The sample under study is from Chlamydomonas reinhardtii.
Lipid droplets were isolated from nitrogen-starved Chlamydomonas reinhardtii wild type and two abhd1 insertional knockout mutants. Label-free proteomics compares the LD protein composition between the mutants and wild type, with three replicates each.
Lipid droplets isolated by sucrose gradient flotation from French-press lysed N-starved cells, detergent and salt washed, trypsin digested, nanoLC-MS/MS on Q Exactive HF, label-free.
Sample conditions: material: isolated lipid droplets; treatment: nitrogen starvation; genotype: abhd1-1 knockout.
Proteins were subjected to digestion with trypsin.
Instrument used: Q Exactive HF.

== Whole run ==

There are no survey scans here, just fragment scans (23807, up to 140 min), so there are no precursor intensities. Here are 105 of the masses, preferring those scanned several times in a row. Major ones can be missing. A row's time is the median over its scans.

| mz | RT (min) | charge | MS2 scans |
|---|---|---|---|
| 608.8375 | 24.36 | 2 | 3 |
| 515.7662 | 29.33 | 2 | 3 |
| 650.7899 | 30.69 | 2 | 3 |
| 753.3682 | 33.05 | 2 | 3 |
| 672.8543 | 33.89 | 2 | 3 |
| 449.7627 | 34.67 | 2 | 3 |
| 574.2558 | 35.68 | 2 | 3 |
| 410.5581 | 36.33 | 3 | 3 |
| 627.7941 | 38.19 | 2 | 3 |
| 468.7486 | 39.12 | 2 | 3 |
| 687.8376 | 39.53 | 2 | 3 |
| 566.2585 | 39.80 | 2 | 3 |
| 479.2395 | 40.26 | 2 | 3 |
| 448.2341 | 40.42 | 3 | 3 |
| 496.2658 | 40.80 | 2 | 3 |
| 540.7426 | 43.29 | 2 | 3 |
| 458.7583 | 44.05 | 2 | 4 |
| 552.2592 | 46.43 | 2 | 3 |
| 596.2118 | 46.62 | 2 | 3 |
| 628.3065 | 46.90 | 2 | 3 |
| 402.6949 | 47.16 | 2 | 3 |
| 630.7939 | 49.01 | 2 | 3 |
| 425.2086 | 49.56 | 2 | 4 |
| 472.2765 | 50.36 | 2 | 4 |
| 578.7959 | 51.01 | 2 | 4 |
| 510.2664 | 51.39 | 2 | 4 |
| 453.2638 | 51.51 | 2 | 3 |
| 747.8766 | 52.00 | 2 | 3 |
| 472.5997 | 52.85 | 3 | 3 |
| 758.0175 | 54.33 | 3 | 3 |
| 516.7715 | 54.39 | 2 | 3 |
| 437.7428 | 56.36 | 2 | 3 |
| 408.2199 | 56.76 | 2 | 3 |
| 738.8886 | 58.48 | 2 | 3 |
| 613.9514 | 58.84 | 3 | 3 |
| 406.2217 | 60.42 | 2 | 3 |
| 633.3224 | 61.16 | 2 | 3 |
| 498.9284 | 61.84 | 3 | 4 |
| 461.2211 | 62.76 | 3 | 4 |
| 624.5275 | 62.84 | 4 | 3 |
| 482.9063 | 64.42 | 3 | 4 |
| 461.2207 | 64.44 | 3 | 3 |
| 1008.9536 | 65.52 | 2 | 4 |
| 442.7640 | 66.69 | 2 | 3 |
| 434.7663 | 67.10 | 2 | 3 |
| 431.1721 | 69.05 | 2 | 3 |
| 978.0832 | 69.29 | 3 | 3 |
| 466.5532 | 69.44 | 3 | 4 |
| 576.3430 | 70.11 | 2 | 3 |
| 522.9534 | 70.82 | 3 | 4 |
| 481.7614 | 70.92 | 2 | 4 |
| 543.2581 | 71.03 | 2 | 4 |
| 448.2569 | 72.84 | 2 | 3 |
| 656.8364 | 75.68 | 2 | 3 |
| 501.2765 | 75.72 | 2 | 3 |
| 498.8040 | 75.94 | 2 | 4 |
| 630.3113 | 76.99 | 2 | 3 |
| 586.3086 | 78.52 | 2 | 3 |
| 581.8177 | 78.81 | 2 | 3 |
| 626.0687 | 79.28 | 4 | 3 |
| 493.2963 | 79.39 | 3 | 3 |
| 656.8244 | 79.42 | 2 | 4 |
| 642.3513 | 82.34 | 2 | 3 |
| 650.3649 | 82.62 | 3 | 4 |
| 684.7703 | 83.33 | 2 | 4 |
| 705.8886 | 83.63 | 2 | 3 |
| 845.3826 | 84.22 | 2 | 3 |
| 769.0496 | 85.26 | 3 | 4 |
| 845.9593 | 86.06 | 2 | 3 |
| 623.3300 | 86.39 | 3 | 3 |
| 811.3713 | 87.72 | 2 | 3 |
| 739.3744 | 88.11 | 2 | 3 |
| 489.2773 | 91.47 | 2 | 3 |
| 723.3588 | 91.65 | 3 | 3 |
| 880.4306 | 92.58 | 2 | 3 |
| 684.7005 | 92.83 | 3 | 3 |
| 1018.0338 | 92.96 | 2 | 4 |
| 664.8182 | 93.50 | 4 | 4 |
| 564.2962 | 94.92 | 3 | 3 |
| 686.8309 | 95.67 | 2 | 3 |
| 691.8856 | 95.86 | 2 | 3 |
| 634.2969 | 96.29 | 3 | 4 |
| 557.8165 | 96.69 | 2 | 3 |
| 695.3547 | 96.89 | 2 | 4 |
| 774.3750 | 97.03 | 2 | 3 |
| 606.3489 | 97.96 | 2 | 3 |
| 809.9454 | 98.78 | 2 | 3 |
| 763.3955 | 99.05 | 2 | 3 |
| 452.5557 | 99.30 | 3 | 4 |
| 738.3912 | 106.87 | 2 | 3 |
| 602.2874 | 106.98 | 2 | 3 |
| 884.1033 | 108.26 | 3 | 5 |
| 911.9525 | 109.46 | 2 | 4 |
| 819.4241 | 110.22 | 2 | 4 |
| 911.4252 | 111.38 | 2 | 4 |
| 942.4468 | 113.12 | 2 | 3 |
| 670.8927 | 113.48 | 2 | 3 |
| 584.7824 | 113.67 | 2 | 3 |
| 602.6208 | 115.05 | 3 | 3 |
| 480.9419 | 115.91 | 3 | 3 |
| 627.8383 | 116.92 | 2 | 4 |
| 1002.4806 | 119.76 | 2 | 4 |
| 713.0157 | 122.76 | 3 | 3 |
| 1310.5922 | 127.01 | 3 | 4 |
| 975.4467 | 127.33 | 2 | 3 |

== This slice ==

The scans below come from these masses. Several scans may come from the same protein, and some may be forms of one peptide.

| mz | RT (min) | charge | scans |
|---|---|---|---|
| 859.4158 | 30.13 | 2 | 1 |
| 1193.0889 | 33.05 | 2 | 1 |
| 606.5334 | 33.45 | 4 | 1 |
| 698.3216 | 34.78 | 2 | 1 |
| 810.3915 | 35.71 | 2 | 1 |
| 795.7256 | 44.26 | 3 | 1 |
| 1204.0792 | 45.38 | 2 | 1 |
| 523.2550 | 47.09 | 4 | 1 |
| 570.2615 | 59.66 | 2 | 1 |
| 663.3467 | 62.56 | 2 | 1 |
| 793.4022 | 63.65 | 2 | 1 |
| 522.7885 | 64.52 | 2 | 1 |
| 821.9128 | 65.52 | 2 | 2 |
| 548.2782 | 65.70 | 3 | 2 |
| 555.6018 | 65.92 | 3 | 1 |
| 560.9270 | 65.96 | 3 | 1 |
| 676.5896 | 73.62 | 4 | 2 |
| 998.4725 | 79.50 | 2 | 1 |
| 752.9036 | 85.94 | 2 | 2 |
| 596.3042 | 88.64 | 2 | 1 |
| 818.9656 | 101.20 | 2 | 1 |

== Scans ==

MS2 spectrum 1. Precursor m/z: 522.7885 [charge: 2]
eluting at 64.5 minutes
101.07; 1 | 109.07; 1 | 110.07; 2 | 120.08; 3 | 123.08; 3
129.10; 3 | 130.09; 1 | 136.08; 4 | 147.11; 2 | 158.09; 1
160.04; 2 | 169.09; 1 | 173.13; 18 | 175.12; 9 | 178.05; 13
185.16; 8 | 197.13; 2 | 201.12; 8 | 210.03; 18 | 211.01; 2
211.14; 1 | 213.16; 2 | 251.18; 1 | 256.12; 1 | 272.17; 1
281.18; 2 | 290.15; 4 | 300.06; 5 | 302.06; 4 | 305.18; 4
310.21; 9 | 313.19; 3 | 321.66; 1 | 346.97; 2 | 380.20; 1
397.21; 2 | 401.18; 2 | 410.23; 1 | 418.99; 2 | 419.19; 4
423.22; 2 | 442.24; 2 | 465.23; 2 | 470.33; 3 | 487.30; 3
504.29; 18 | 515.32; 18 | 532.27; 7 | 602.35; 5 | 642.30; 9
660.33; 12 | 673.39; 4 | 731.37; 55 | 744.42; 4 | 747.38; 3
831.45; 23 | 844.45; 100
Best match: TVLAQLEDR, probability 0.99
Source protein: ABC1 atypical kinase-like domain-containing protein (CHLRE_03g150600v5, A0A2K3DVN1)
Ions assigned:
101.07; 1 = immonium Q | 109.07; 1 = ? | 110.07; 2 = ? | 120.08; 3 = ? | 123.08; 3 = ?
129.10; 3 = ? | 130.09; 1 = ? | 136.08; 4 = ? | 147.11; 2 = ? | 158.09; 1 = y1-NH3
160.04; 2 = ? | 169.09; 1 = ? | 173.13; 18 = a2 | 175.12; 9 = y1 | 178.05; 13 = ?
185.16; 8 = ? | 197.13; 2 = ? | 201.12; 8 = b2 | 210.03; 18 = ? | 211.01; 2 = ?
211.14; 1 = ? | 213.16; 2 = ? | 251.18; 1 = ? | 256.12; 1 = ? | 272.17; 1 = ?
281.18; 2 = ? | 290.15; 4 = y2 | 300.06; 5 = ? | 302.06; 4 = ? | 305.18; 4 = ?
310.21; 9 = ? | 313.19; 3 = internal LAQ | 321.66; 1 = y5-H2O++ | 346.97; 2 = ? | 380.20; 1 = ?
397.21; 2 = ? | 401.18; 2 = ? | 410.23; 1 = ? | 418.99; 2 = ? | 419.19; 4 = y3
423.22; 2 = ? | 442.24; 2 = ? | 465.23; 2 = ? | 470.33; 3 = ? | 487.30; 3 = ?
504.29; 18 = ? | 515.32; 18 = ? | 532.27; 7 = y4 | 602.35; 5 = ? | 642.30; 9 = ?
660.33; 12 = y5 | 673.39; 4 = ? | 731.37; 55 = y6 | 744.42; 4 = ? | 747.38; 3 = ?
831.45; 23 = ? | 844.45; 100 = y7
Probable co-eluting peptide: VLSAASPLTGK [z=2] - 147.11 y1, 213.16 b2, 305.18 y3, 515.32 y5, 602.35 y6, 673.39 y7, 831.45 y9

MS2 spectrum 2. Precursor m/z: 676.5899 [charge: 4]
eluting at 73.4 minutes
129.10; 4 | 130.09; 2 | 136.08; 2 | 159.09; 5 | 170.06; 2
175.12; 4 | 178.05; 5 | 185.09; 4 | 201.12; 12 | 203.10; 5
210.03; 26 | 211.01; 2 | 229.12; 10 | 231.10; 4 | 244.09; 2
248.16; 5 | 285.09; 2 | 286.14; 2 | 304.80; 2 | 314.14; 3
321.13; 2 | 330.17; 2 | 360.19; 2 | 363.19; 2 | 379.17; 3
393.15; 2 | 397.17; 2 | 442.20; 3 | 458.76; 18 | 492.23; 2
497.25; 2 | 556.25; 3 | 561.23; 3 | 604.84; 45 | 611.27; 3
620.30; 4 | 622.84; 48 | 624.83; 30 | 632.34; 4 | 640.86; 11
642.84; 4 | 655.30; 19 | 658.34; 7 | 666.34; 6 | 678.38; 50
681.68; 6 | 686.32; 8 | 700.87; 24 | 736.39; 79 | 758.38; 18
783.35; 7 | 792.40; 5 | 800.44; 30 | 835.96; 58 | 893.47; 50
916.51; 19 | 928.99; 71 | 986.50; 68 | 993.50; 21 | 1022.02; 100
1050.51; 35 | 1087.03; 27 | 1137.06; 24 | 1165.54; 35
Best match: VETTTEADADAKAVQAADAGRAW[Oxidation]LAR, probability 0.65 or other, probability 0.35
Source protein: Uncharacterized protein (CHLRE_06g278102v5, A0A2K3DNW4), if the peptide is right
Ions assigned:
129.10; 4 = ? | 130.09; 2 = ? | 136.08; 2 = ? | 159.09; 5 = immonium W | 170.06; 2 = ?
175.12; 4 = y1 | 178.05; 5 = ? | 185.09; 4 = internal TT-H2O | 201.12; 12 = a2 | 203.10; 5 = internal TT
210.03; 26 = ? | 211.01; 2 = ? | 229.12; 10 = b2 | 231.10; 4 = internal ET | 244.09; 2 = internal DAG
248.16; 5 = ? | 285.09; 2 = ? | 286.14; 2 = ? | 304.80; 2 = ? | 314.14; 3 = ?
321.13; 2 = ? | 330.17; 2 = b3 | 360.19; 2 = ? | 363.19; 2 = ? | 379.17; 3 = ?
393.15; 2 = ? | 397.17; 2 = ? | 442.20; 3 = ? | 458.76; 18 = y8++ | 492.23; 2 = ?
497.25; 2 = ? | 556.25; 3 = ? | 561.23; 3 = ? | 604.84; 45 = ? | 611.27; 3 = ?
620.30; 4 = ? | 622.84; 48 = ? | 624.83; 30 = ? | 632.34; 4 = ? | 640.86; 11 = ?
642.84; 4 = ? | 655.30; 19 = ? | 658.34; 7 = ? | 666.34; 6 = ? | 678.38; 50 = ?
681.68; 6 = y20+++ | 686.32; 8 = ? | 700.87; 24 = y13++ | 736.39; 79 = y14++ | 758.38; 18 = y22+++
783.35; 7 = ? | 792.40; 5 = ? | 800.44; 30 = y15++ | 835.96; 58 = y16++ | 893.47; 50 = y17++
916.51; 19 = y8 | 928.99; 71 = y18++ | 986.50; 68 = y19++ | 993.50; 21 = ? | 1022.02; 100 = y20++
1050.51; 35 = ? | 1087.03; 27 = ? | 1137.06; 24 = y22++ | 1165.54; 35 = ?

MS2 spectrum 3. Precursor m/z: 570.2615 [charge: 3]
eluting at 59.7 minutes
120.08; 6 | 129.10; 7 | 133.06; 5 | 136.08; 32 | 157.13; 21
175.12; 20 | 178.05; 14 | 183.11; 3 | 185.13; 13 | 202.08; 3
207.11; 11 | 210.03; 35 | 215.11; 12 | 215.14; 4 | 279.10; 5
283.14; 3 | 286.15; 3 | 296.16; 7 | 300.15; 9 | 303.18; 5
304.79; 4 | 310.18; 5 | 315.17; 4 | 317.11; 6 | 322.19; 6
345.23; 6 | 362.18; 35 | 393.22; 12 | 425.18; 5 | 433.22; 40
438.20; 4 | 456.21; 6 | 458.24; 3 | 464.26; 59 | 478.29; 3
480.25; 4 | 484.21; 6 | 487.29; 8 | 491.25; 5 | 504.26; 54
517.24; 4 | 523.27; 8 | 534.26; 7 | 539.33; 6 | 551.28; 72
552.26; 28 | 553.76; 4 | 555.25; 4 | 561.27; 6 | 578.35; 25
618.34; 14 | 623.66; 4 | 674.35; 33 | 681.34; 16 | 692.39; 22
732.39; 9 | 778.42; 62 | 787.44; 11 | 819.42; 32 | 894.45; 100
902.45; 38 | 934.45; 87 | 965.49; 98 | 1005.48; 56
Best match: no reliable match

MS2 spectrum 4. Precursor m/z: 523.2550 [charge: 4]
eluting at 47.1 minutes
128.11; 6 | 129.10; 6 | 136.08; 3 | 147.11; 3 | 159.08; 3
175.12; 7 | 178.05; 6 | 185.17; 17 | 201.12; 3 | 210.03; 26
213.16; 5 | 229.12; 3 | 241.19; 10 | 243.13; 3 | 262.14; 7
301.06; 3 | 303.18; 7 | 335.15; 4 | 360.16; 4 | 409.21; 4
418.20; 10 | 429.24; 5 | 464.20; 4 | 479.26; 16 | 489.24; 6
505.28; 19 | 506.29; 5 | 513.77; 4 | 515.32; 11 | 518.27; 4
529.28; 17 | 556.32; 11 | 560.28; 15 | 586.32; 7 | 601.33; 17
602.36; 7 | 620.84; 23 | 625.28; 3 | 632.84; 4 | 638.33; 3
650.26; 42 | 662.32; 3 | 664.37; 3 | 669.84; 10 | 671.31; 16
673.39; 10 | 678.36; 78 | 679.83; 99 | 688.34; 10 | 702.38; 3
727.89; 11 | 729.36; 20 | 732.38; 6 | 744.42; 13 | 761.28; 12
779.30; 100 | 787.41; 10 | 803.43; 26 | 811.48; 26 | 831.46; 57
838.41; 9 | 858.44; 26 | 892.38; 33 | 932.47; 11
Best match: VETTTEADADAKAVQAADAGR, probability 0.99
Source protein: Uncharacterized protein (CHLRE_06g278102v5, A0A2K3DNW4)
Ions assigned:
128.11; 6 = ? | 129.10; 6 = ? | 136.08; 3 = ? | 147.11; 3 = ? | 159.08; 3 = ?
175.12; 7 = y1 | 178.05; 6 = ? | 185.17; 17 = ? | 201.12; 3 = a2 | 210.03; 26 = ?
213.16; 5 = ? | 229.12; 3 = b2 | 241.19; 10 = ? | 243.13; 3 = ? | 262.14; 7 = ?
301.06; 3 = ? | 303.18; 7 = y3 | 335.15; 4 = ? | 360.16; 4 = ? | 409.21; 4 = ?
418.20; 10 = y4 | 429.24; 5 = ? | 464.20; 4 = ? | 479.26; 16 = ? | 489.24; 6 = y5
505.28; 19 = ? | 506.29; 5 = ? | 513.77; 4 = ? | 515.32; 11 = ? | 518.27; 4 = ?
529.28; 17 = ? | 556.32; 11 = ? | 560.28; 15 = y6 | 586.32; 7 = ? | 601.33; 17 = ?
602.36; 7 = ? | 620.84; 23 = ? | 625.28; 3 = ? | 632.84; 4 = ? | 638.33; 3 = ?
650.26; 42 = ? | 662.32; 3 = ? | 664.37; 3 = ? | 669.84; 10 = ? | 671.31; 16 = y7-NH3
673.39; 10 = ? | 678.36; 78 = ? | 679.83; 99 = ? | 688.34; 10 = y7 | 702.38; 3 = ?
727.89; 11 = ? | 729.36; 20 = ? | 732.38; 6 = ? | 744.42; 13 = ? | 761.28; 12 = ?
779.30; 100 = ? | 787.41; 10 = y8 | 803.43; 26 = ? | 811.48; 26 = ? | 831.46; 57 = ?
838.41; 9 = ? | 858.44; 26 = y9 | 892.38; 33 = ? | 932.47; 11 = ?
Probable co-eluting peptide: VLSAASPLTGK [z=2] - 147.11 y1, 213.16 b2, 515.32 y5, 673.39 y7, 744.42 y8, 831.46 y9

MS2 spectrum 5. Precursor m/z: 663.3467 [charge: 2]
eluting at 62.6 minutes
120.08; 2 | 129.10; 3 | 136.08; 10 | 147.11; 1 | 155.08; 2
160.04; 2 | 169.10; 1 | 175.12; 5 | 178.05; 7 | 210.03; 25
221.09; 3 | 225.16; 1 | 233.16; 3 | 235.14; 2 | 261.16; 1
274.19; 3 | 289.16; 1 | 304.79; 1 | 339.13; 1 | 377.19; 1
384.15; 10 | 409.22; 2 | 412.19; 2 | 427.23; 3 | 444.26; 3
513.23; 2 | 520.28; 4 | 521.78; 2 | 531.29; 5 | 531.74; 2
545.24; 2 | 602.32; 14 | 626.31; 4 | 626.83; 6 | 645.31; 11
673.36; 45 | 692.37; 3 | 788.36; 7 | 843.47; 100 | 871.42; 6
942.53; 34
Best match: YGYVGIAASPATR, probability 0.99
Source protein: DEX1 C-terminal domain-containing protein (CHLRE_04g214097v5, A0A2K3DT90)
Ions assigned:
120.08; 2 = ? | 129.10; 3 = ? | 136.08; 10 = immonium Y | 147.11; 1 = ? | 155.08; 2 = ?
160.04; 2 = ? | 169.10; 1 = internal PA | 175.12; 5 = y1 | 178.05; 7 = ? | 210.03; 25 = ?
221.09; 3 = b2 | 225.16; 1 = ? | 233.16; 3 = ? | 235.14; 2 = ? | 261.16; 1 = ?
274.19; 3 = ? | 289.16; 1 = ? | 304.79; 1 = ? | 339.13; 1 = ? | 377.19; 1 = ?
384.15; 10 = b3 | 409.22; 2 = ? | 412.19; 2 = ? | 427.23; 3 = y4-NH3 | 444.26; 3 = y4
513.23; 2 = ? | 520.28; 4 = ? | 521.78; 2 = ? | 531.29; 5 = y5 | 531.74; 2 = ?
545.24; 2 = ? | 602.32; 14 = y6 | 626.31; 4 = ? | 626.83; 6 = ? | 645.31; 11 = ?
673.36; 45 = y7 | 692.37; 3 = ? | 788.36; 7 = ? | 843.47; 100 = y9 | 871.42; 6 = ?
942.53; 34 = y10

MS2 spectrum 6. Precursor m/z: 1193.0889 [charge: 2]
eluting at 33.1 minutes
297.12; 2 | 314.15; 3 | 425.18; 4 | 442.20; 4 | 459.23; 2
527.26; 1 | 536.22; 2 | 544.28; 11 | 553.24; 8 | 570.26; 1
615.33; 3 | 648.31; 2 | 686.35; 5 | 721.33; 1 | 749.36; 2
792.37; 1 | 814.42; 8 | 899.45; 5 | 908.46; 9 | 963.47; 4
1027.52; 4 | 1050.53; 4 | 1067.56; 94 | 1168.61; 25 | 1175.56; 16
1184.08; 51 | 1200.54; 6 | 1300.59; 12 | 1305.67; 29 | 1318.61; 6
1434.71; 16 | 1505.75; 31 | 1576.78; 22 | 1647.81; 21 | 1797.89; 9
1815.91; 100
Best match: QGQQQPAAAAEHTPGVQAAPTGNR, probability 0.99
Source protein: Uncharacterized protein (CHLRE_06g278102v5, A0A2K3DNW4)
Ions assigned:
297.12; 2 = b3-NH3 | 314.15; 3 = b3 | 425.18; 4 = b4-NH3 | 442.20; 4 = b4 | 459.23; 2 = ?
527.26; 1 = y5-NH3 | 536.22; 2 = ? | 544.28; 11 = y5 | 553.24; 8 = b5-NH3 | 570.26; 1 = b5
615.33; 3 = y6 | 648.31; 2 = ? | 686.35; 5 = y7 | 721.33; 1 = b7-NH3 | 749.36; 2 = ?
792.37; 1 = b8-NH3 | 814.42; 8 = y8 | 899.45; 5 = y19-H2O++ | 908.46; 9 = y19++ | 963.47; 4 = y20-H2O++
1027.52; 4 = y21-H2O++ | 1050.53; 4 = y11-NH3 | 1067.56; 94 = y11 | 1168.61; 25 = y12 | 1175.56; 16 = ?
1184.08; 51 = precursor-H2O++ | 1200.54; 6 = b12-NH3 | 1300.59; 12 = b13-H2O | 1305.67; 29 = y13 | 1318.61; 6 = b13
1434.71; 16 = y14 | 1505.75; 31 = y15 | 1576.78; 22 = y16 | 1647.81; 21 = y17 | 1797.89; 9 = y19-H2O
1815.91; 100 = y19

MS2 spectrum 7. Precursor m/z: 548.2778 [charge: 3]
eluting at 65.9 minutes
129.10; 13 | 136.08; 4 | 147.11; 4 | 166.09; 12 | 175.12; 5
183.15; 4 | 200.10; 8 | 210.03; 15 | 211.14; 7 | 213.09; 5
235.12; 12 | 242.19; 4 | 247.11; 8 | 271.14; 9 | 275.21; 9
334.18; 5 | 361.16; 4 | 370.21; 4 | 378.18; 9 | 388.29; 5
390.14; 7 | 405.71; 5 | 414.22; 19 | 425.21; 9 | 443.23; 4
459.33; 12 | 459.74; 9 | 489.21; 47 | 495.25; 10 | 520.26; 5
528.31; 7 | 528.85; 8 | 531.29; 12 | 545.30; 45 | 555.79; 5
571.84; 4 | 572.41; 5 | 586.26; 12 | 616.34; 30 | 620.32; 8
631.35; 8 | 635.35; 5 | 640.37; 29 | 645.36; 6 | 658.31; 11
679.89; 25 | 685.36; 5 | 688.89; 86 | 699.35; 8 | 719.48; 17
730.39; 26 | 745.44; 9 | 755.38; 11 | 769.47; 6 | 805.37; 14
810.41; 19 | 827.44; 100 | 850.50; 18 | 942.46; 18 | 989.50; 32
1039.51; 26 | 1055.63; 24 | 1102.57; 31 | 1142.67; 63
Best match: GAAAVYAPDPNAGALER, probability 0.99
Source protein: Uncharacterized protein (CHLRE_06g278102v5, A0A2K3DNW4)
Ions assigned:
129.10; 13 = ? | 136.08; 4 = immonium Y | 147.11; 4 = ? | 166.09; 12 = ? | 175.12; 5 = y1
183.15; 4 = ? | 200.10; 8 = b3 | 210.03; 15 = ? | 211.14; 7 = ? | 213.09; 5 = ?
235.12; 12 = ? | 242.19; 4 = ? | 247.11; 8 = ? | 271.14; 9 = b4 | 275.21; 9 = ?
334.18; 5 = ? | 361.16; 4 = ? | 370.21; 4 = b5 | 378.18; 9 = ? | 388.29; 5 = ?
390.14; 7 = ? | 405.71; 5 = y8-NH3++ | 414.22; 19 = y8++ | 425.21; 9 = ? | 443.23; 4 = ?
459.33; 12 = ? | 459.74; 9 = ? | 489.21; 47 = ? | 495.25; 10 = ? | 520.26; 5 = y10++
528.31; 7 = ? | 528.85; 8 = ? | 531.29; 12 = ? | 545.30; 45 = y5 | 555.79; 5 = ?
571.84; 4 = ? | 572.41; 5 = ? | 586.26; 12 = ? | 616.34; 30 = y6 | 620.32; 8 = ?
631.35; 8 = ? | 635.35; 5 = ? | 640.37; 29 = ? | 645.36; 6 = ? | 658.31; 11 = ?
679.89; 25 = ? | 685.36; 5 = ? | 688.89; 86 = ? | 699.35; 8 = ? | 719.48; 17 = ?
730.39; 26 = y7 | 745.44; 9 = ? | 755.38; 11 = ? | 769.47; 6 = ? | 805.37; 14 = ?
810.41; 19 = y8-NH3 | 827.44; 100 = y8 | 850.50; 18 = ? | 942.46; 18 = y9 | 989.50; 32 = ?
1039.51; 26 = y10 | 1055.63; 24 = ? | 1102.57; 31 = ? | 1142.67; 63 = ?

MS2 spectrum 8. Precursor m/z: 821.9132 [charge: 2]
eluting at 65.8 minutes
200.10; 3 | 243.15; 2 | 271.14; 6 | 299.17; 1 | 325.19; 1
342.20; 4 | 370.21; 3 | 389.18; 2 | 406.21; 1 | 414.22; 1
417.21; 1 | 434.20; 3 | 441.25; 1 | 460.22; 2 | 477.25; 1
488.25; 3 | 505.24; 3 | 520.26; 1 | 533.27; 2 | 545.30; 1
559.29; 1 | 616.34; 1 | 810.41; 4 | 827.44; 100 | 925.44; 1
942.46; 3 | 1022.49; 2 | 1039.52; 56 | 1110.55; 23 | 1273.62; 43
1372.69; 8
Same neutral mass as scan 7, in a different charge state and at about the same time. Recurring here: scan 7's b5, y5, y6, y8, y8++, y9, y10 and y10++.
Best match: GAAAVYAPDPNAGALER, probability 0.99
Source protein: Uncharacterized protein (CHLRE_06g278102v5, A0A2K3DNW4)
Ions assigned:
200.10; 3 = b3 | 243.15; 2 = a4 | 271.14; 6 = b4 | 299.17; 1 = ? | 325.19; 1 = ?
342.20; 4 = ? | 370.21; 3 = b5 | 389.18; 2 = ? | 406.21; 1 = ? | 414.22; 1 = y8++
417.21; 1 = ? | 434.20; 3 = ? | 441.25; 1 = ? | 460.22; 2 = ? | 477.25; 1 = ?
488.25; 3 = ? | 505.24; 3 = ? | 520.26; 1 = y10++ | 533.27; 2 = b6 | 545.30; 1 = y5
559.29; 1 = ? | 616.34; 1 = y6 | 810.41; 4 = y8-NH3 | 827.44; 100 = y8 | 925.44; 1 = y9-NH3
942.46; 3 = y9 | 1022.49; 2 = y10-NH3 | 1039.52; 56 = y10 | 1110.55; 23 = y11 | 1273.62; 43 = y12
1372.69; 8 = y13

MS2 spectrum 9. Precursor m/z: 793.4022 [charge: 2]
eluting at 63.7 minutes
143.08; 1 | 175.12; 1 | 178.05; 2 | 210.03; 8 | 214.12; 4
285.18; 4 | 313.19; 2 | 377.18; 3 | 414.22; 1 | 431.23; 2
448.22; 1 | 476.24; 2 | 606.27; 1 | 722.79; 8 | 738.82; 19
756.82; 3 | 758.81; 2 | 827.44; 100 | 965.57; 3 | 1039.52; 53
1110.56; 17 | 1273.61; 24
Compared with scan 7, the neutral mass is about 57.02 Da lighter. The peaks in common include scan 7's y1, y8, y8++ and y10. Moved by the same mass: that scan's b3 to 143.08 (b2 here), b4 to 214.12 (b3 here), b5 to 313.19 (b4 here).
Best match: AAAVYAPDPNAGALER, probability 0.90
Source protein: Uncharacterized protein (CHLRE_06g278102v5, A0A2K3DNW4)
Ions assigned:
143.08; 1 = b2 | 175.12; 1 = y1 | 178.05; 2 = ? | 210.03; 8 = ? | 214.12; 4 = b3
285.18; 4 = ? | 313.19; 2 = b4 | 377.18; 3 = ? | 414.22; 1 = y8++ | 431.23; 2 = internal VYAP
448.22; 1 = ? | 476.24; 2 = b5 | 606.27; 1 = ? | 722.79; 8 = ? | 738.82; 19 = ?
756.82; 3 = ? | 758.81; 2 = ? | 827.44; 100 = y8 | 965.57; 3 = ? | 1039.52; 53 = y10
1110.56; 17 = y11 | 1273.61; 24 = y12

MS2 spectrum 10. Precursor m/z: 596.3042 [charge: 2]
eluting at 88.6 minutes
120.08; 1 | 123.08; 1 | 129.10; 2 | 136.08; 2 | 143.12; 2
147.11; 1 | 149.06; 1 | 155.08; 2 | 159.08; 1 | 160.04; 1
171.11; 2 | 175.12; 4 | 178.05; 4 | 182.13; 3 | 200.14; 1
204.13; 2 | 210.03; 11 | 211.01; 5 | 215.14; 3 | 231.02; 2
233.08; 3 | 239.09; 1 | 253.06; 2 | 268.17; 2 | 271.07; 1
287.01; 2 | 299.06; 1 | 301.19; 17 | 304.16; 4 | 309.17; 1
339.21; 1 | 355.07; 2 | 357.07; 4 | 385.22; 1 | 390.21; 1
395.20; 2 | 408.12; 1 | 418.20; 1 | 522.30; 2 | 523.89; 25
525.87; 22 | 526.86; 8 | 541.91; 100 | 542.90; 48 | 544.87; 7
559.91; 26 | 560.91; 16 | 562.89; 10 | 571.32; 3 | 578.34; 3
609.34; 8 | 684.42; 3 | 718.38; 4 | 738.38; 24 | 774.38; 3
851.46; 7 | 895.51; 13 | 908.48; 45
Best match: DAPGLESYLAR, probability 0.99
Source protein: Uncharacterized protein (CHLRE_09g394350v5, A0A2K3DDA3)
Ions assigned:
120.08; 1 = ? | 123.08; 1 = ? | 129.10; 2 = ? | 136.08; 2 = immonium Y | 143.12; 2 = ?
147.11; 1 = ? | 149.06; 1 = ? | 155.08; 2 = ? | 159.08; 1 = a2 | 160.04; 1 = ?
171.11; 2 = ? | 175.12; 4 = y1 | 178.05; 4 = ? | 182.13; 3 = ? | 200.14; 1 = ?
204.13; 2 = ? | 210.03; 11 = ? | 211.01; 5 = ? | 215.14; 3 = ? | 231.02; 2 = ?
233.08; 3 = ? | 239.09; 1 = ? | 253.06; 2 = ? | 268.17; 2 = ? | 271.07; 1 = ?
287.01; 2 = ? | 299.06; 1 = ? | 301.19; 17 = ? | 304.16; 4 = ? | 309.17; 1 = ?
339.21; 1 = ? | 355.07; 2 = ? | 357.07; 4 = ? | 385.22; 1 = ? | 390.21; 1 = ?
395.20; 2 = ? | 408.12; 1 = ? | 418.20; 1 = ? | 522.30; 2 = y4 | 523.89; 25 = ?
525.87; 22 = ? | 526.86; 8 = ? | 541.91; 100 = ? | 542.90; 48 = ? | 544.87; 7 = ?
559.91; 26 = ? | 560.91; 16 = ? | 562.89; 10 = ? | 571.32; 3 = ? | 578.34; 3 = ?
609.34; 8 = y5 | 684.42; 3 = ? | 718.38; 4 = ? | 738.38; 24 = y6 | 774.38; 3 = ?
851.46; 7 = y7 | 895.51; 13 = ? | 908.48; 45 = y8

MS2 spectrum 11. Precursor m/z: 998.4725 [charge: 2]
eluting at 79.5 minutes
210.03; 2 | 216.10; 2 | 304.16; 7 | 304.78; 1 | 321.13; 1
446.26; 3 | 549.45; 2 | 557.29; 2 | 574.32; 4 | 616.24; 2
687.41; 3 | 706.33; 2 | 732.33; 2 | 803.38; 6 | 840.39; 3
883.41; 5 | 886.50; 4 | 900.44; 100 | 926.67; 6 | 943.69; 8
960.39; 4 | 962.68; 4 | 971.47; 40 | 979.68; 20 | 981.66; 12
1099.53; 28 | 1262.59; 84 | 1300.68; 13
Best match: SSSQM[Oxidation]SAGELDAQLQAVEK with an M+1 precursor, probability 0.90
Source protein: Uncharacterized protein (CHLRE_13g591951v5, A0A2K3D154)
Ions assigned:
210.03; 2 = ? | 216.10; 2 = ? | 304.16; 7 = ? | 304.78; 1 = ? | 321.13; 1 = ?
446.26; 3 = y4 | 549.45; 2 = ? | 557.29; 2 = y5-NH3 | 574.32; 4 = y5 | 616.24; 2 = ?
687.41; 3 = y6 | 706.33; 2 = ? | 732.33; 2 = ? | 803.38; 6 = ? | 840.39; 3 = ?
883.41; 5 = ? | 886.50; 4 = y8 | 900.44; 100 = ? | 926.67; 6 = ? | 943.69; 8 = ?
960.39; 4 = ? | 962.68; 4 = ? | 971.47; 40 = ? | 979.68; 20 = ? | 981.66; 12 = ?
1099.53; 28 = ? | 1262.59; 84 = ? | 1300.68; 13 = y12

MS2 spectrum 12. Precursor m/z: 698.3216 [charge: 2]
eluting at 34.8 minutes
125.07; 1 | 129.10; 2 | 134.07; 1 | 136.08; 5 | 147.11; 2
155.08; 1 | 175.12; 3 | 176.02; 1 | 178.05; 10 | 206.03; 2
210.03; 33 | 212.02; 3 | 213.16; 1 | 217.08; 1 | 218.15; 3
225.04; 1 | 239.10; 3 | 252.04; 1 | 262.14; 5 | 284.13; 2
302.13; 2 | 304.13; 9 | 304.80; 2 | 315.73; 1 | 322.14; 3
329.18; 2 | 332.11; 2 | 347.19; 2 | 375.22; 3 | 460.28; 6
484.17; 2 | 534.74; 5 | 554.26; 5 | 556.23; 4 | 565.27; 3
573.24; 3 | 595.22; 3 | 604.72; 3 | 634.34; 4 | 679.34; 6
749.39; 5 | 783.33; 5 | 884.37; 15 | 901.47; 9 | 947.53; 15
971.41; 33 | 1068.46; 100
Best match: VLDPSTNDEYSR, probability 0.99
Source protein: AMP deaminase (CHLRE_12g531700v5, A0A2K3D4U9)
Ions assigned:
125.07; 1 = ? | 129.10; 2 = ? | 134.07; 1 = ? | 136.08; 5 = immonium Y | 147.11; 2 = ?
155.08; 1 = ? | 175.12; 3 = y1 | 176.02; 1 = ? | 178.05; 10 = ? | 206.03; 2 = ?
210.03; 33 = ? | 212.02; 3 = ? | 213.16; 1 = b2 | 217.08; 1 = ? | 218.15; 3 = ?
225.04; 1 = ? | 239.10; 3 = ? | 252.04; 1 = ? | 262.14; 5 = ? | 284.13; 2 = ?
302.13; 2 = ? | 304.13; 9 = ? | 304.80; 2 = ? | 315.73; 1 = ? | 322.14; 3 = ?
329.18; 2 = ? | 332.11; 2 = ? | 347.19; 2 = ? | 375.22; 3 = ? | 460.28; 6 = ?
484.17; 2 = ? | 534.74; 5 = y9++ | 554.26; 5 = y4 | 556.23; 4 = ? | 565.27; 3 = ?
573.24; 3 = ? | 595.22; 3 = ? | 604.72; 3 = ? | 634.34; 4 = ? | 679.34; 6 = ?
749.39; 5 = ? | 783.33; 5 = y6 | 884.37; 15 = y7 | 901.47; 9 = ? | 947.53; 15 = ?
971.41; 33 = y8 | 1068.46; 100 = y9

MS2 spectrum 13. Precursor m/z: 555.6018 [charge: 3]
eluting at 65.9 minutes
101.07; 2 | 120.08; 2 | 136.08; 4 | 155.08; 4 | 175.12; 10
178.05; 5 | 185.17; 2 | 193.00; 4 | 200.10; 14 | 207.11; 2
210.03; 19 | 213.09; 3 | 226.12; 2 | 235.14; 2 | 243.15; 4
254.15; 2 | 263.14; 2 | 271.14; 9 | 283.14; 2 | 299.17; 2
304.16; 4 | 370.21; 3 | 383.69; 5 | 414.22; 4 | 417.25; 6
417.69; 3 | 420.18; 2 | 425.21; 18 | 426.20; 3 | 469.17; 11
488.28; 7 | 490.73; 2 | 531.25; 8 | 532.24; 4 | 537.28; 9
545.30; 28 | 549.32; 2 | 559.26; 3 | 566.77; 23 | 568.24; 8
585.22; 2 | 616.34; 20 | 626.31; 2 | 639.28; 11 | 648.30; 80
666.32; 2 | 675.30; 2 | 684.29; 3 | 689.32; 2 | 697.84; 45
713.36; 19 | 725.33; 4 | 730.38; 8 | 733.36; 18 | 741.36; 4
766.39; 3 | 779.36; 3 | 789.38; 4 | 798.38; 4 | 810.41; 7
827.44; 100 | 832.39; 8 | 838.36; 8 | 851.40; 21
Relative to scan 8, the neutral mass is about 21.97 Da heavier. The peaks in common include that scan's b3, b4, b5, y5, y6, y8 and y8++. Moved by the same mass, divided by the ion's charge: that scan's y10++ to 531.25.
Best match: GAAAVYAPDPNAGALER and a sodium ion in place of a proton (+21.982 Da), position not fixed by the fragments, probability 0.90
Source protein: Uncharacterized protein (CHLRE_06g278102v5, A0A2K3DNW4)
Ions assigned:
101.07; 2 = a2 | 120.08; 2 = ? | 136.08; 4 = immonium Y | 155.08; 4 = ? | 175.12; 10 = y1
178.05; 5 = ? | 185.17; 2 = ? | 193.00; 4 = ? | 200.10; 14 = b3 | 207.11; 2 = ?
210.03; 19 = ? | 213.09; 3 = ? | 226.12; 2 = ? | 235.14; 2 = internal VY-CO | 243.15; 4 = a4
254.15; 2 = ? | 263.14; 2 = internal VY | 271.14; 9 = b4 | 283.14; 2 = internal PNA | 299.17; 2 = ?
304.16; 4 = y2 | 370.21; 3 = b5 | 383.69; 5 = ? | 414.22; 4 = y8++ | 417.25; 6 = y3
417.69; 3 = ? | 420.18; 2 = ? | 425.21; 18 = ? | 426.20; 3 = ? | 469.17; 11 = internal YAPD[Cation:Na]
488.28; 7 = y4 | 490.73; 2 = ? | 531.25; 8 = y10++ | 532.24; 4 = ? | 537.28; 9 = ?
545.30; 28 = y5 | 549.32; 2 = ? | 559.26; 3 = ? | 566.77; 23 = y11++ | 568.24; 8 = ?
585.22; 2 = ? | 616.34; 20 = y6 | 626.31; 2 = ? | 639.28; 11 = ? | 648.30; 80 = y12++
666.32; 2 = ? | 675.30; 2 = ? | 684.29; 3 = ? | 689.32; 2 = y13-NH3++ | 697.84; 45 = y13++
713.36; 19 = y7-NH3 | 725.33; 4 = ? | 730.38; 8 = y7 | 733.36; 18 = y14++ | 741.36; 4 = ?
766.39; 3 = ? | 779.36; 3 = ? | 789.38; 4 = ? | 798.38; 4 = ? | 810.41; 7 = y8-NH3
827.44; 100 = y8 | 832.39; 8 = ? | 838.36; 8 = b9 | 851.40; 21 = ?

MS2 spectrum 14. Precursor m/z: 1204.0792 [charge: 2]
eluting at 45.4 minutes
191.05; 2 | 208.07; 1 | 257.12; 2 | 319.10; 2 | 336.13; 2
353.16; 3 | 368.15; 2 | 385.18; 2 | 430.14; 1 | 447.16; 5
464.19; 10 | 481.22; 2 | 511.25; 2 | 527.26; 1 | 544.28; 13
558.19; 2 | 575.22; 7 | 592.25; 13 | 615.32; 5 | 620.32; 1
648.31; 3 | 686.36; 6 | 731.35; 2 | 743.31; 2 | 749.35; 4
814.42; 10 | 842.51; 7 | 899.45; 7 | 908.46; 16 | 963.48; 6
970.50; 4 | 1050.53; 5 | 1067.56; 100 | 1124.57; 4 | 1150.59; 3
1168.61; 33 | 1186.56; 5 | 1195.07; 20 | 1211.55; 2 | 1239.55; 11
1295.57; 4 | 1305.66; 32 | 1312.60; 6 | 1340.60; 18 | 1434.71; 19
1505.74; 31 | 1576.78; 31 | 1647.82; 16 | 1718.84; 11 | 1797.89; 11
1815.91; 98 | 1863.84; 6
Best match: no reliable match

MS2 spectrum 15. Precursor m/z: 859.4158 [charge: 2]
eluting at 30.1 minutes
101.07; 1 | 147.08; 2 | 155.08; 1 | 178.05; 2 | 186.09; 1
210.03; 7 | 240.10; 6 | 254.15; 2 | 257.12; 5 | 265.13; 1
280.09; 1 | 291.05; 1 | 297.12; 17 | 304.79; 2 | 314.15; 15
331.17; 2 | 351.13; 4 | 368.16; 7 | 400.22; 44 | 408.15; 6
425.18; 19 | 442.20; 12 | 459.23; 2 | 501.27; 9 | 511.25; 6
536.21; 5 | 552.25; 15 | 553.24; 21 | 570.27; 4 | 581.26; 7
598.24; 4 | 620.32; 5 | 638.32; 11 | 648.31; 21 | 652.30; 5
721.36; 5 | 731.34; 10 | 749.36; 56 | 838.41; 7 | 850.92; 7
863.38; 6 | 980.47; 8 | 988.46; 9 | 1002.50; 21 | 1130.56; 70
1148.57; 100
Compared with scan 6, this peptide measures about 667.35 Da lighter. Shared peaks include scan 6's b3, b4 and b5. Moved by the same mass: that scan's y8 to 147.08 (y1 here), y11 to 400.22 (y4 here), y12 to 501.27 (y5 here), y13 to 638.32 (y6 here), y15 to 838.41 (y8 here).
Best match: QGQQQPAAAAEHTPGVQ, probability 0.99
Source protein: Uncharacterized protein (CHLRE_06g278102v5, A0A2K3DNW4)
Ions assigned:
101.07; 1 = a1 | 147.08; 2 = y1 | 155.08; 1 = internal PG | 178.05; 2 = ? | 186.09; 1 = b2
210.03; 7 = ? | 240.10; 6 = ? | 254.15; 2 = internal PGV | 257.12; 5 = internal QQ | 265.13; 1 = ?
280.09; 1 = ? | 291.05; 1 = ? | 297.12; 17 = b3-NH3 | 304.79; 2 = ? | 314.15; 15 = b3
331.17; 2 = ? | 351.13; 4 = ? | 368.16; 7 = internal EHT | 400.22; 44 = y4 | 408.15; 6 = ?
425.18; 19 = b4-NH3 | 442.20; 12 = b4 | 459.23; 2 = ? | 501.27; 9 = y5 | 511.25; 6 = internal PAAAAE
536.21; 5 = ? | 552.25; 15 = b5-H2O | 553.24; 21 = b5-NH3 | 570.27; 4 = b5 | 581.26; 7 = ?
598.24; 4 = ? | 620.32; 5 = y6-H2O | 638.32; 11 = y6 | 648.31; 21 = ? | 652.30; 5 = ?
721.36; 5 = ? | 731.34; 10 = ? | 749.36; 56 = y7-H2O | 838.41; 7 = y8 | 850.92; 7 = ?
863.38; 6 = ? | 980.47; 8 = y10 | 988.46; 9 = ? | 1002.50; 21 = ? | 1130.56; 70 = y12-H2O
1148.57; 100 = y12

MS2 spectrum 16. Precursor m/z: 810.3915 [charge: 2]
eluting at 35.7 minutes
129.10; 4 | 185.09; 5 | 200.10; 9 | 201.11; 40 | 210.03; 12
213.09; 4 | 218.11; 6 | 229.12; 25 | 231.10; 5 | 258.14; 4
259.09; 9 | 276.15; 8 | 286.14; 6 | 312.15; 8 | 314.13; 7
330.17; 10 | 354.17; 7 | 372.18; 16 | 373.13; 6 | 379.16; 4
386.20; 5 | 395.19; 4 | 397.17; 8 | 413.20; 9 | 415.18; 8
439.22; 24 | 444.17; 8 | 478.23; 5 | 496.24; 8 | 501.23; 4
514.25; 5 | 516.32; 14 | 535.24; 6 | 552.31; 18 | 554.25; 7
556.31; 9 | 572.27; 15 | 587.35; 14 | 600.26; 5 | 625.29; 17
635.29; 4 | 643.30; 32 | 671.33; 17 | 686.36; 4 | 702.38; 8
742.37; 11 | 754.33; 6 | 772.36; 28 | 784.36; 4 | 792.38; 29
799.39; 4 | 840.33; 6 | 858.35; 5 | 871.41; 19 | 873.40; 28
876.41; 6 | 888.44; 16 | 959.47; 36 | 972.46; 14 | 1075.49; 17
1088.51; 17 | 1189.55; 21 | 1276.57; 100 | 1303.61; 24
Best match: VETTTEADADAKAVQA, probability 0.99
Source protein: Uncharacterized protein (CHLRE_06g278102v5, A0A2K3DNW4)
Ions assigned:
129.10; 4 = ? | 185.09; 5 = ? | 200.10; 9 = y2-H2O | 201.11; 40 = ? | 210.03; 12 = ?
213.09; 4 = ? | 218.11; 6 = y2 | 229.12; 25 = b2 | 231.10; 5 = ? | 258.14; 4 = ?
259.09; 9 = ? | 276.15; 8 = ? | 286.14; 6 = ? | 312.15; 8 = b3-H2O | 314.13; 7 = ?
330.17; 10 = b3 | 354.17; 7 = ? | 372.18; 16 = ? | 373.13; 6 = internal ADAD | 379.16; 4 = ?
386.20; 5 = ? | 395.19; 4 = ? | 397.17; 8 = ? | 413.20; 9 = b4-H2O | 415.18; 8 = ?
439.22; 24 = ? | 444.17; 8 = ? | 478.23; 5 = ? | 496.24; 8 = ? | 501.23; 4 = ?
514.25; 5 = b5-H2O | 516.32; 14 = y5 | 535.24; 6 = ? | 552.31; 18 = ? | 554.25; 7 = ?
556.31; 9 = ? | 572.27; 15 = ? | 587.35; 14 = y6 | 600.26; 5 = ? | 625.29; 17 = ?
635.29; 4 = ? | 643.30; 32 = b6-H2O | 671.33; 17 = ? | 686.36; 4 = ? | 702.38; 8 = y7
742.37; 11 = ? | 754.33; 6 = ? | 772.36; 28 = ? | 784.36; 4 = ? | 792.38; 29 = ?
799.39; 4 = ? | 840.33; 6 = ? | 858.35; 5 = ? | 871.41; 19 = y9-NH3 | 873.40; 28 = ?
876.41; 6 = ? | 888.44; 16 = y9 | 959.47; 36 = y10 | 972.46; 14 = ? | 1075.49; 17 = ?
1088.51; 17 = y11 | 1189.55; 21 = y12 | 1276.57; 100 = ? | 1303.61; 24 = b13

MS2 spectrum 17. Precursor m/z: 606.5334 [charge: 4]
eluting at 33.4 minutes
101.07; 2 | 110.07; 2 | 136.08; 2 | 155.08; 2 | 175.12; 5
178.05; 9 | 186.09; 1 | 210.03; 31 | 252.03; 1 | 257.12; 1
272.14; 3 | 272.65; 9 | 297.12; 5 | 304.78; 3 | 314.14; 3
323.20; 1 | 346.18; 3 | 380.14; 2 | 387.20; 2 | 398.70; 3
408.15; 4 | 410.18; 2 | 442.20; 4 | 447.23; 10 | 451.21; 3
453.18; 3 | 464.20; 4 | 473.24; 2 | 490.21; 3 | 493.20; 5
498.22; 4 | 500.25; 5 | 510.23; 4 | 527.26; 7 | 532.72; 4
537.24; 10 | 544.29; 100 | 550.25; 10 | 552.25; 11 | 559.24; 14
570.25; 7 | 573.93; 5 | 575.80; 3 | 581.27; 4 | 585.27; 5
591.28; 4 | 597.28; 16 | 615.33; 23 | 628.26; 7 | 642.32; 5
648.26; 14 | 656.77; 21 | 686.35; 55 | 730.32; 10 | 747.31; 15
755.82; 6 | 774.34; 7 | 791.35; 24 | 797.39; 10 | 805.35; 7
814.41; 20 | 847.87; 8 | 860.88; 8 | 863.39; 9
Against scan 6, the neutral mass is about 37.94 Da heavier. Recurring here: scan 6's b3, b4, b5, y5, y6, y7 and y8.
Best match: QGQQQPAAAAEHTPGVQAAPTGNR with a calcium ion in place of two protons (+37.947 Da) (unlocalised), probability 0.90
Source protein: Uncharacterized protein (CHLRE_06g278102v5, A0A2K3DNW4)
Ions assigned:
101.07; 2 = a1 | 110.07; 2 = immonium H | 136.08; 2 = ? | 155.08; 2 = internal PG | 175.12; 5 = y1
178.05; 9 = ? | 186.09; 1 = b2 | 210.03; 31 = ? | 252.03; 1 = ? | 257.12; 1 = internal QQ
272.14; 3 = y2-NH3 | 272.65; 9 = y5++ | 297.12; 5 = b3-NH3 | 304.78; 3 = ? | 314.14; 3 = b3
323.20; 1 = ? | 346.18; 3 = y3 | 380.14; 2 = ? | 387.20; 2 = ? | 398.70; 3 = y8-H2O++
408.15; 4 = ? | 410.18; 2 = ? | 442.20; 4 = b4 | 447.23; 10 = y4 | 451.21; 3 = ?
453.18; 3 = ? | 464.20; 4 = ? | 473.24; 2 = ? | 490.21; 3 = ? | 493.20; 5 = ?
498.22; 4 = ? | 500.25; 5 = ? | 510.23; 4 = ? | 527.26; 7 = y5-NH3 | 532.72; 4 = ?
537.24; 10 = ? | 544.29; 100 = y5 | 550.25; 10 = ? | 552.25; 11 = b5-H2O | 559.24; 14 = ?
570.25; 7 = b5 | 573.93; 5 = ? | 575.80; 3 = y12-H2O++ | 581.27; 4 = ? | 585.27; 5 = ?
591.28; 4 = ? | 597.28; 16 = ? | 615.33; 23 = y6 | 628.26; 7 = b12++ | 642.32; 5 = ?
648.26; 14 = ? | 656.77; 21 = ? | 686.35; 55 = y7 | 730.32; 10 = ? | 747.31; 15 = b15-NH3++
755.82; 6 = b15++ | 774.34; 7 = ? | 791.35; 24 = ? | 797.39; 10 = y8-NH3 | 805.35; 7 = b16++
814.41; 20 = y8 | 847.87; 8 = ? | 860.88; 8 = b17-NH3++ | 863.39; 9 = b9-NH3

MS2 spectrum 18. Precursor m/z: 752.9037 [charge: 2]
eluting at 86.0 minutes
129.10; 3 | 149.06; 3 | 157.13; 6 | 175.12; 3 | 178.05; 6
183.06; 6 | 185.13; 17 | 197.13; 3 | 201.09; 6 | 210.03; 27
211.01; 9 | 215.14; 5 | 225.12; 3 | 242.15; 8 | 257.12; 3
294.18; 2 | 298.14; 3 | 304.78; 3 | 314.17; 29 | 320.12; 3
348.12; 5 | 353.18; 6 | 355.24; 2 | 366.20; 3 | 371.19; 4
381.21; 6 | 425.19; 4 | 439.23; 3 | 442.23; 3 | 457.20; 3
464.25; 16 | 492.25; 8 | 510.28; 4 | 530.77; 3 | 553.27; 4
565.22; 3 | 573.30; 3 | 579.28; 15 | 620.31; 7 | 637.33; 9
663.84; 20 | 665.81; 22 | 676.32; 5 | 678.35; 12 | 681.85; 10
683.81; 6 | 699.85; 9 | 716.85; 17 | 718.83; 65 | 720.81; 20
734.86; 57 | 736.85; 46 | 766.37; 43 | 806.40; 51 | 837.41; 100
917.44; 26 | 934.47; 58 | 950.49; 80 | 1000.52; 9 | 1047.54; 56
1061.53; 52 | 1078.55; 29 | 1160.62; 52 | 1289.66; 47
Best match: IAELQLAEQQSFK, probability 0.99
Source protein: Uncharacterized protein (CHLRE_10g434200v5, A8IAV8)
Ions assigned:
129.10; 3 = y1-H2O | 149.06; 3 = ? | 157.13; 6 = a2 | 175.12; 3 = ? | 178.05; 6 = ?
183.06; 6 = ? | 185.13; 17 = b2 | 197.13; 3 = ? | 201.09; 6 = ? | 210.03; 27 = ?
211.01; 9 = ? | 215.14; 5 = ? | 225.12; 3 = ? | 242.15; 8 = ? | 257.12; 3 = ?
294.18; 2 = y2 | 298.14; 3 = ? | 304.78; 3 = ? | 314.17; 29 = b3 | 320.12; 3 = ?
348.12; 5 = ? | 353.18; 6 = internal ELQ-H2O | 355.24; 2 = internal LQL | 366.20; 3 = ? | 371.19; 4 = internal ELQ
381.21; 6 = y3 | 425.19; 4 = ? | 439.23; 3 = ? | 442.23; 3 = internal AELQ | 457.20; 3 = internal AEQQ
464.25; 16 = ? | 492.25; 8 = y4-NH3 | 510.28; 4 = ? | 530.77; 3 = y9-H2O++ | 553.27; 4 = ?
565.22; 3 = ? | 573.30; 3 = ? | 579.28; 15 = ? | 620.31; 7 = y5-NH3 | 637.33; 9 = y5
663.84; 20 = ? | 665.81; 22 = ? | 676.32; 5 = ? | 678.35; 12 = ? | 681.85; 10 = ?
683.81; 6 = ? | 699.85; 9 = ? | 716.85; 17 = ? | 718.83; 65 = ? | 720.81; 20 = ?
734.86; 57 = ? | 736.85; 46 = ? | 766.37; 43 = y6 | 806.40; 51 = ? | 837.41; 100 = y7
917.44; 26 = ? | 934.47; 58 = ? | 950.49; 80 = y8 | 1000.52; 9 = ? | 1047.54; 56 = ?
1061.53; 52 = y9-NH3 | 1078.55; 29 = y9 | 1160.62; 52 = ? | 1289.66; 47 = ?

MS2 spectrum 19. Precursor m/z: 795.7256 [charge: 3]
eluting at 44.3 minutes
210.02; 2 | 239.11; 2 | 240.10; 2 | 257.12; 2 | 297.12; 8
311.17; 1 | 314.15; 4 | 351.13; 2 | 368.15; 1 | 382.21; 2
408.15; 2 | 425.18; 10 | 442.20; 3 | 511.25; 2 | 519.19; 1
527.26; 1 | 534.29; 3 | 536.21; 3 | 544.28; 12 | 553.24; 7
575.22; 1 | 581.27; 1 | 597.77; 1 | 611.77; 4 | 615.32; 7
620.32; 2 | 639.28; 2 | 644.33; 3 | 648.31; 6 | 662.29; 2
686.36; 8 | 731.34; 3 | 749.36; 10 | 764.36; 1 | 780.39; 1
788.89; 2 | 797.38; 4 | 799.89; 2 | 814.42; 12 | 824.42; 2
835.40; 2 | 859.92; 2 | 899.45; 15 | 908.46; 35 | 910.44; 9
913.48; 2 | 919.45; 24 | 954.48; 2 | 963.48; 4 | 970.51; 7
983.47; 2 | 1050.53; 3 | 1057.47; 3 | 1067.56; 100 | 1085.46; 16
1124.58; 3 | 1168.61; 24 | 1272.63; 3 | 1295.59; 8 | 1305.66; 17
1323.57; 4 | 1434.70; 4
Same neutral mass as scan 6, in a different charge state, but 11 min later. Recurring here: scan 6's y6, y7, y8, y11, y12, y13, y14 and y19++.
Best match: QGQQQPAAAAEHTPGVQAAPTGNR, probability 0.95
Source protein: Uncharacterized protein (CHLRE_06g278102v5, A0A2K3DNW4)
Ions assigned:
210.02; 2 = ? | 239.11; 2 = internal HT | 240.10; 2 = ? | 257.12; 2 = internal QQ | 297.12; 8 = b3-NH3
311.17; 1 = internal PAAA | 314.15; 4 = b3 | 351.13; 2 = ? | 368.15; 1 = internal EHT | 382.21; 2 = internal PGVQ
408.15; 2 = ? | 425.18; 10 = b4-NH3 | 442.20; 3 = b4 | 511.25; 2 = internal PAAAAE | 519.19; 1 = ?
527.26; 1 = y5-NH3 | 534.29; 3 = y11++ | 536.21; 3 = ? | 544.28; 12 = y5 | 553.24; 7 = b5-NH3
575.22; 1 = ? | 581.27; 1 = ? | 597.77; 1 = ? | 611.77; 4 = ? | 615.32; 7 = y6
620.32; 2 = ? | 639.28; 2 = ? | 644.33; 3 = y13-H2O++ | 648.31; 6 = ? | 662.29; 2 = ?
686.36; 8 = y7 | 731.34; 3 = ? | 749.36; 10 = ? | 764.36; 1 = ? | 780.39; 1 = y16-NH3++
788.89; 2 = y16++ | 797.38; 4 = ? | 799.89; 2 = ? | 814.42; 12 = y8 | 824.42; 2 = y17++
835.40; 2 = ? | 859.92; 2 = ? | 899.45; 15 = y19-H2O++ | 908.46; 35 = y19++ | 910.44; 9 = ?
913.48; 2 = y9 | 919.45; 24 = ? | 954.48; 2 = ? | 963.48; 4 = y20-H2O++ | 970.51; 7 = y10
983.47; 2 = ? | 1050.53; 3 = y11-NH3 | 1057.47; 3 = ? | 1067.56; 100 = y11 | 1085.46; 16 = ?
1124.58; 3 = ? | 1168.61; 24 = y12 | 1272.63; 3 = ? | 1295.59; 8 = ? | 1305.66; 17 = y13
1323.57; 4 = ? | 1434.70; 4 = y14

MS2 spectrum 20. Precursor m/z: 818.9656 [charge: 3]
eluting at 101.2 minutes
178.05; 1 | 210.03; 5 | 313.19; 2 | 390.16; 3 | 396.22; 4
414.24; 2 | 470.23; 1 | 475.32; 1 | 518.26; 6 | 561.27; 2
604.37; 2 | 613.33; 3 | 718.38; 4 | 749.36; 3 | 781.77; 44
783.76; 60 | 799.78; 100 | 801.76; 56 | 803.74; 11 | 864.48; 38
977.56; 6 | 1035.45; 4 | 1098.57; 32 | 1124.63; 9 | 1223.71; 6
Best match: no confident match
Part of the spectrum fits: ALQTVFIPYEKLSK [z=2] - 313.19 b3, 414.24 b4, 475.32 y4, 604.37 y5, 864.48 y7, 977.56 y8, 1124.63 y9, 1223.71 y10

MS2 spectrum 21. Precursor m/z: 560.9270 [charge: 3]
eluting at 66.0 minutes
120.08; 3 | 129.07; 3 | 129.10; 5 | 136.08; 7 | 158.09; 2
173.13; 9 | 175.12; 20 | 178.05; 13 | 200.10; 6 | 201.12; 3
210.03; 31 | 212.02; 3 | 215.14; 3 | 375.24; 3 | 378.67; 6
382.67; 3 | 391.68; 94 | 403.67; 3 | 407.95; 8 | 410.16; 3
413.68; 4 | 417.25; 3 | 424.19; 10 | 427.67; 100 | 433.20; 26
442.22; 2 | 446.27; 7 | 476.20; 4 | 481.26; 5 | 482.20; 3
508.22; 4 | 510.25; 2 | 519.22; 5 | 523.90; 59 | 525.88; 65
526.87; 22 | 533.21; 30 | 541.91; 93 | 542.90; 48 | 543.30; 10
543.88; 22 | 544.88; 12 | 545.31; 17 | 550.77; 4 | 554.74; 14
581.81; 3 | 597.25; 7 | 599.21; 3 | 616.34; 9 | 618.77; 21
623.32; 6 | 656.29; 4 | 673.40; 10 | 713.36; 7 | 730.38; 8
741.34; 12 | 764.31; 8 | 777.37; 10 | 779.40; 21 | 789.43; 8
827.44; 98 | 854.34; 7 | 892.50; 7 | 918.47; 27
Compared with scan 8, the neutral mass is about 37.95 Da heavier. Shared peaks include that scan's b3, y5, y6 and y8.
Best match: GAAAVYAPDPNAGALER plus a calcium ion in place of two protons (+37.947 Da), site not determined, probability 0.90
Source protein: Uncharacterized protein (CHLRE_06g278102v5, A0A2K3DNW4)
Ions assigned:
120.08; 3 = ? | 129.07; 3 = b2 | 129.10; 5 = ? | 136.08; 7 = immonium Y | 158.09; 2 = y1-NH3
173.13; 9 = ? | 175.12; 20 = y1 | 178.05; 13 = ? | 200.10; 6 = b3 | 201.12; 3 = ?
210.03; 31 = ? | 212.02; 3 = ? | 215.14; 3 = ? | 375.24; 3 = ? | 378.67; 6 = ?
382.67; 3 = ? | 391.68; 94 = ? | 403.67; 3 = ? | 407.95; 8 = ? | 410.16; 3 = ?
413.68; 4 = ? | 417.25; 3 = y3 | 424.19; 10 = ? | 427.67; 100 = ? | 433.20; 26 = ?
442.22; 2 = ? | 446.27; 7 = ? | 476.20; 4 = ? | 481.26; 5 = ? | 482.20; 3 = y9-NH3++
508.22; 4 = ? | 510.25; 2 = ? | 519.22; 5 = ? | 523.90; 59 = ? | 525.88; 65 = ?
526.87; 22 = ? | 533.21; 30 = ? | 541.91; 93 = ? | 542.90; 48 = ? | 543.30; 10 = ?
543.88; 22 = ? | 544.88; 12 = ? | 545.31; 17 = y5 | 550.77; 4 = ? | 554.74; 14 = ?
581.81; 3 = ? | 597.25; 7 = ? | 599.21; 3 = ? | 616.34; 9 = y6 | 618.77; 21 = ?
623.32; 6 = ? | 656.29; 4 = y12++ | 673.40; 10 = ? | 713.36; 7 = y7-NH3 | 730.38; 8 = y7
741.34; 12 = y14++ | 764.31; 8 = ? | 777.37; 10 = ? | 779.40; 21 = ? | 789.43; 8 = ?
827.44; 98 = y8 | 854.34; 7 = b9 | 892.50; 7 = ? | 918.47; 27 = ?

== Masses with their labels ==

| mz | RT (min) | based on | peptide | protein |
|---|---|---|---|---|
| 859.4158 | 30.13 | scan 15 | QGQQQPAAAAEHTPGVQ | Uncharacterized protein (A0A2K3DNW4) |
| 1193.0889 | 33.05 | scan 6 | QGQQQPAAAAEHTPGVQAAPTGNR | Uncharacterized protein (A0A2K3DNW4) |
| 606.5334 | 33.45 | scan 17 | QGQQQPAAAAEHTPGVQAAPTGNR, carrying a calcium ion in place of two protons (+37.947 Da) at an undetermined site | Uncharacterized protein (A0A2K3DNW4) |
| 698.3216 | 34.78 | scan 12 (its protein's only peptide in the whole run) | VLDPSTNDEYSR | AMP deaminase (A0A2K3D4U9) (rests on one peptide) |
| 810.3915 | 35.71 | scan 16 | VETTTEADADAKAVQA | Uncharacterized protein (A0A2K3DNW4) |
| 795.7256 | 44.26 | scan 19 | QGQQQPAAAAEHTPGVQAAPTGNR | Uncharacterized protein (A0A2K3DNW4) |
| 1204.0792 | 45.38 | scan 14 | unlabelled | - |
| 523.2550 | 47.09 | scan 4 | VETTTEADADAKAVQAADAGR | Uncharacterized protein (A0A2K3DNW4) |
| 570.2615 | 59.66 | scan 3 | unlabelled | - |
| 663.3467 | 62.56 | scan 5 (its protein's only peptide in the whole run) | YGYVGIAASPATR | DEX1 C-terminal domain-containing protein (A0A2K3DT90) (rests on one peptide) |
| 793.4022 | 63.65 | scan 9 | AAAVYAPDPNAGALER | Uncharacterized protein (A0A2K3DNW4) |
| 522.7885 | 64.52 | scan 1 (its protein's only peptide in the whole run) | TVLAQLEDR | ABC1 atypical kinase-like domain-containing protein (A0A2K3DVN1) (rests on one peptide) |
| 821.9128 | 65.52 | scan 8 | GAAAVYAPDPNAGALER | Uncharacterized protein (A0A2K3DNW4) |
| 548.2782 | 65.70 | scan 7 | GAAAVYAPDPNAGALER | Uncharacterized protein (A0A2K3DNW4) |
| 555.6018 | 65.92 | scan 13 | GAAAVYAPDPNAGALER plus a sodium ion in place of a proton (+21.982 Da), site not determined | Uncharacterized protein (A0A2K3DNW4) |
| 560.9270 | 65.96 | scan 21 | GAAAVYAPDPNAGALER plus a calcium ion in place of two protons (+37.947 Da), site not determined | Uncharacterized protein (A0A2K3DNW4) |
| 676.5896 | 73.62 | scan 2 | VETTTEADADAKAVQAADAGRAW[Oxidation]LAR (uncertain) | Uncharacterized protein (A0A2K3DNW4), if the peptide is right |
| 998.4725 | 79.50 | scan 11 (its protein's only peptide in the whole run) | SSSQM[Oxidation]SAGELDAQLQAVEK with an M+1 precursor | Uncharacterized protein (A0A2K3D154) (rests on one peptide) |
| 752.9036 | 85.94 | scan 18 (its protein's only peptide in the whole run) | IAELQLAEQQSFK | Uncharacterized protein (A8IAV8) (rests on one peptide) |
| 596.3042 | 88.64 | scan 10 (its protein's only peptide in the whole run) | DAPGLESYLAR | Uncharacterized protein (A0A2K3DDA3) (rests on one peptide) |
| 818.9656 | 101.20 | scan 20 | unlabelled | - |

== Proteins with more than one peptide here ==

- Scans 4, 6, 7, 8, 9, 13, 15, 16, 17, 19 and 21: 6 peptides of Uncharacterized protein (CHLRE_06g278102v5, A0A2K3DNW4). These scans cover residues 143-163 and 169-209 of its 317 residues. Scan 2 may belong here too.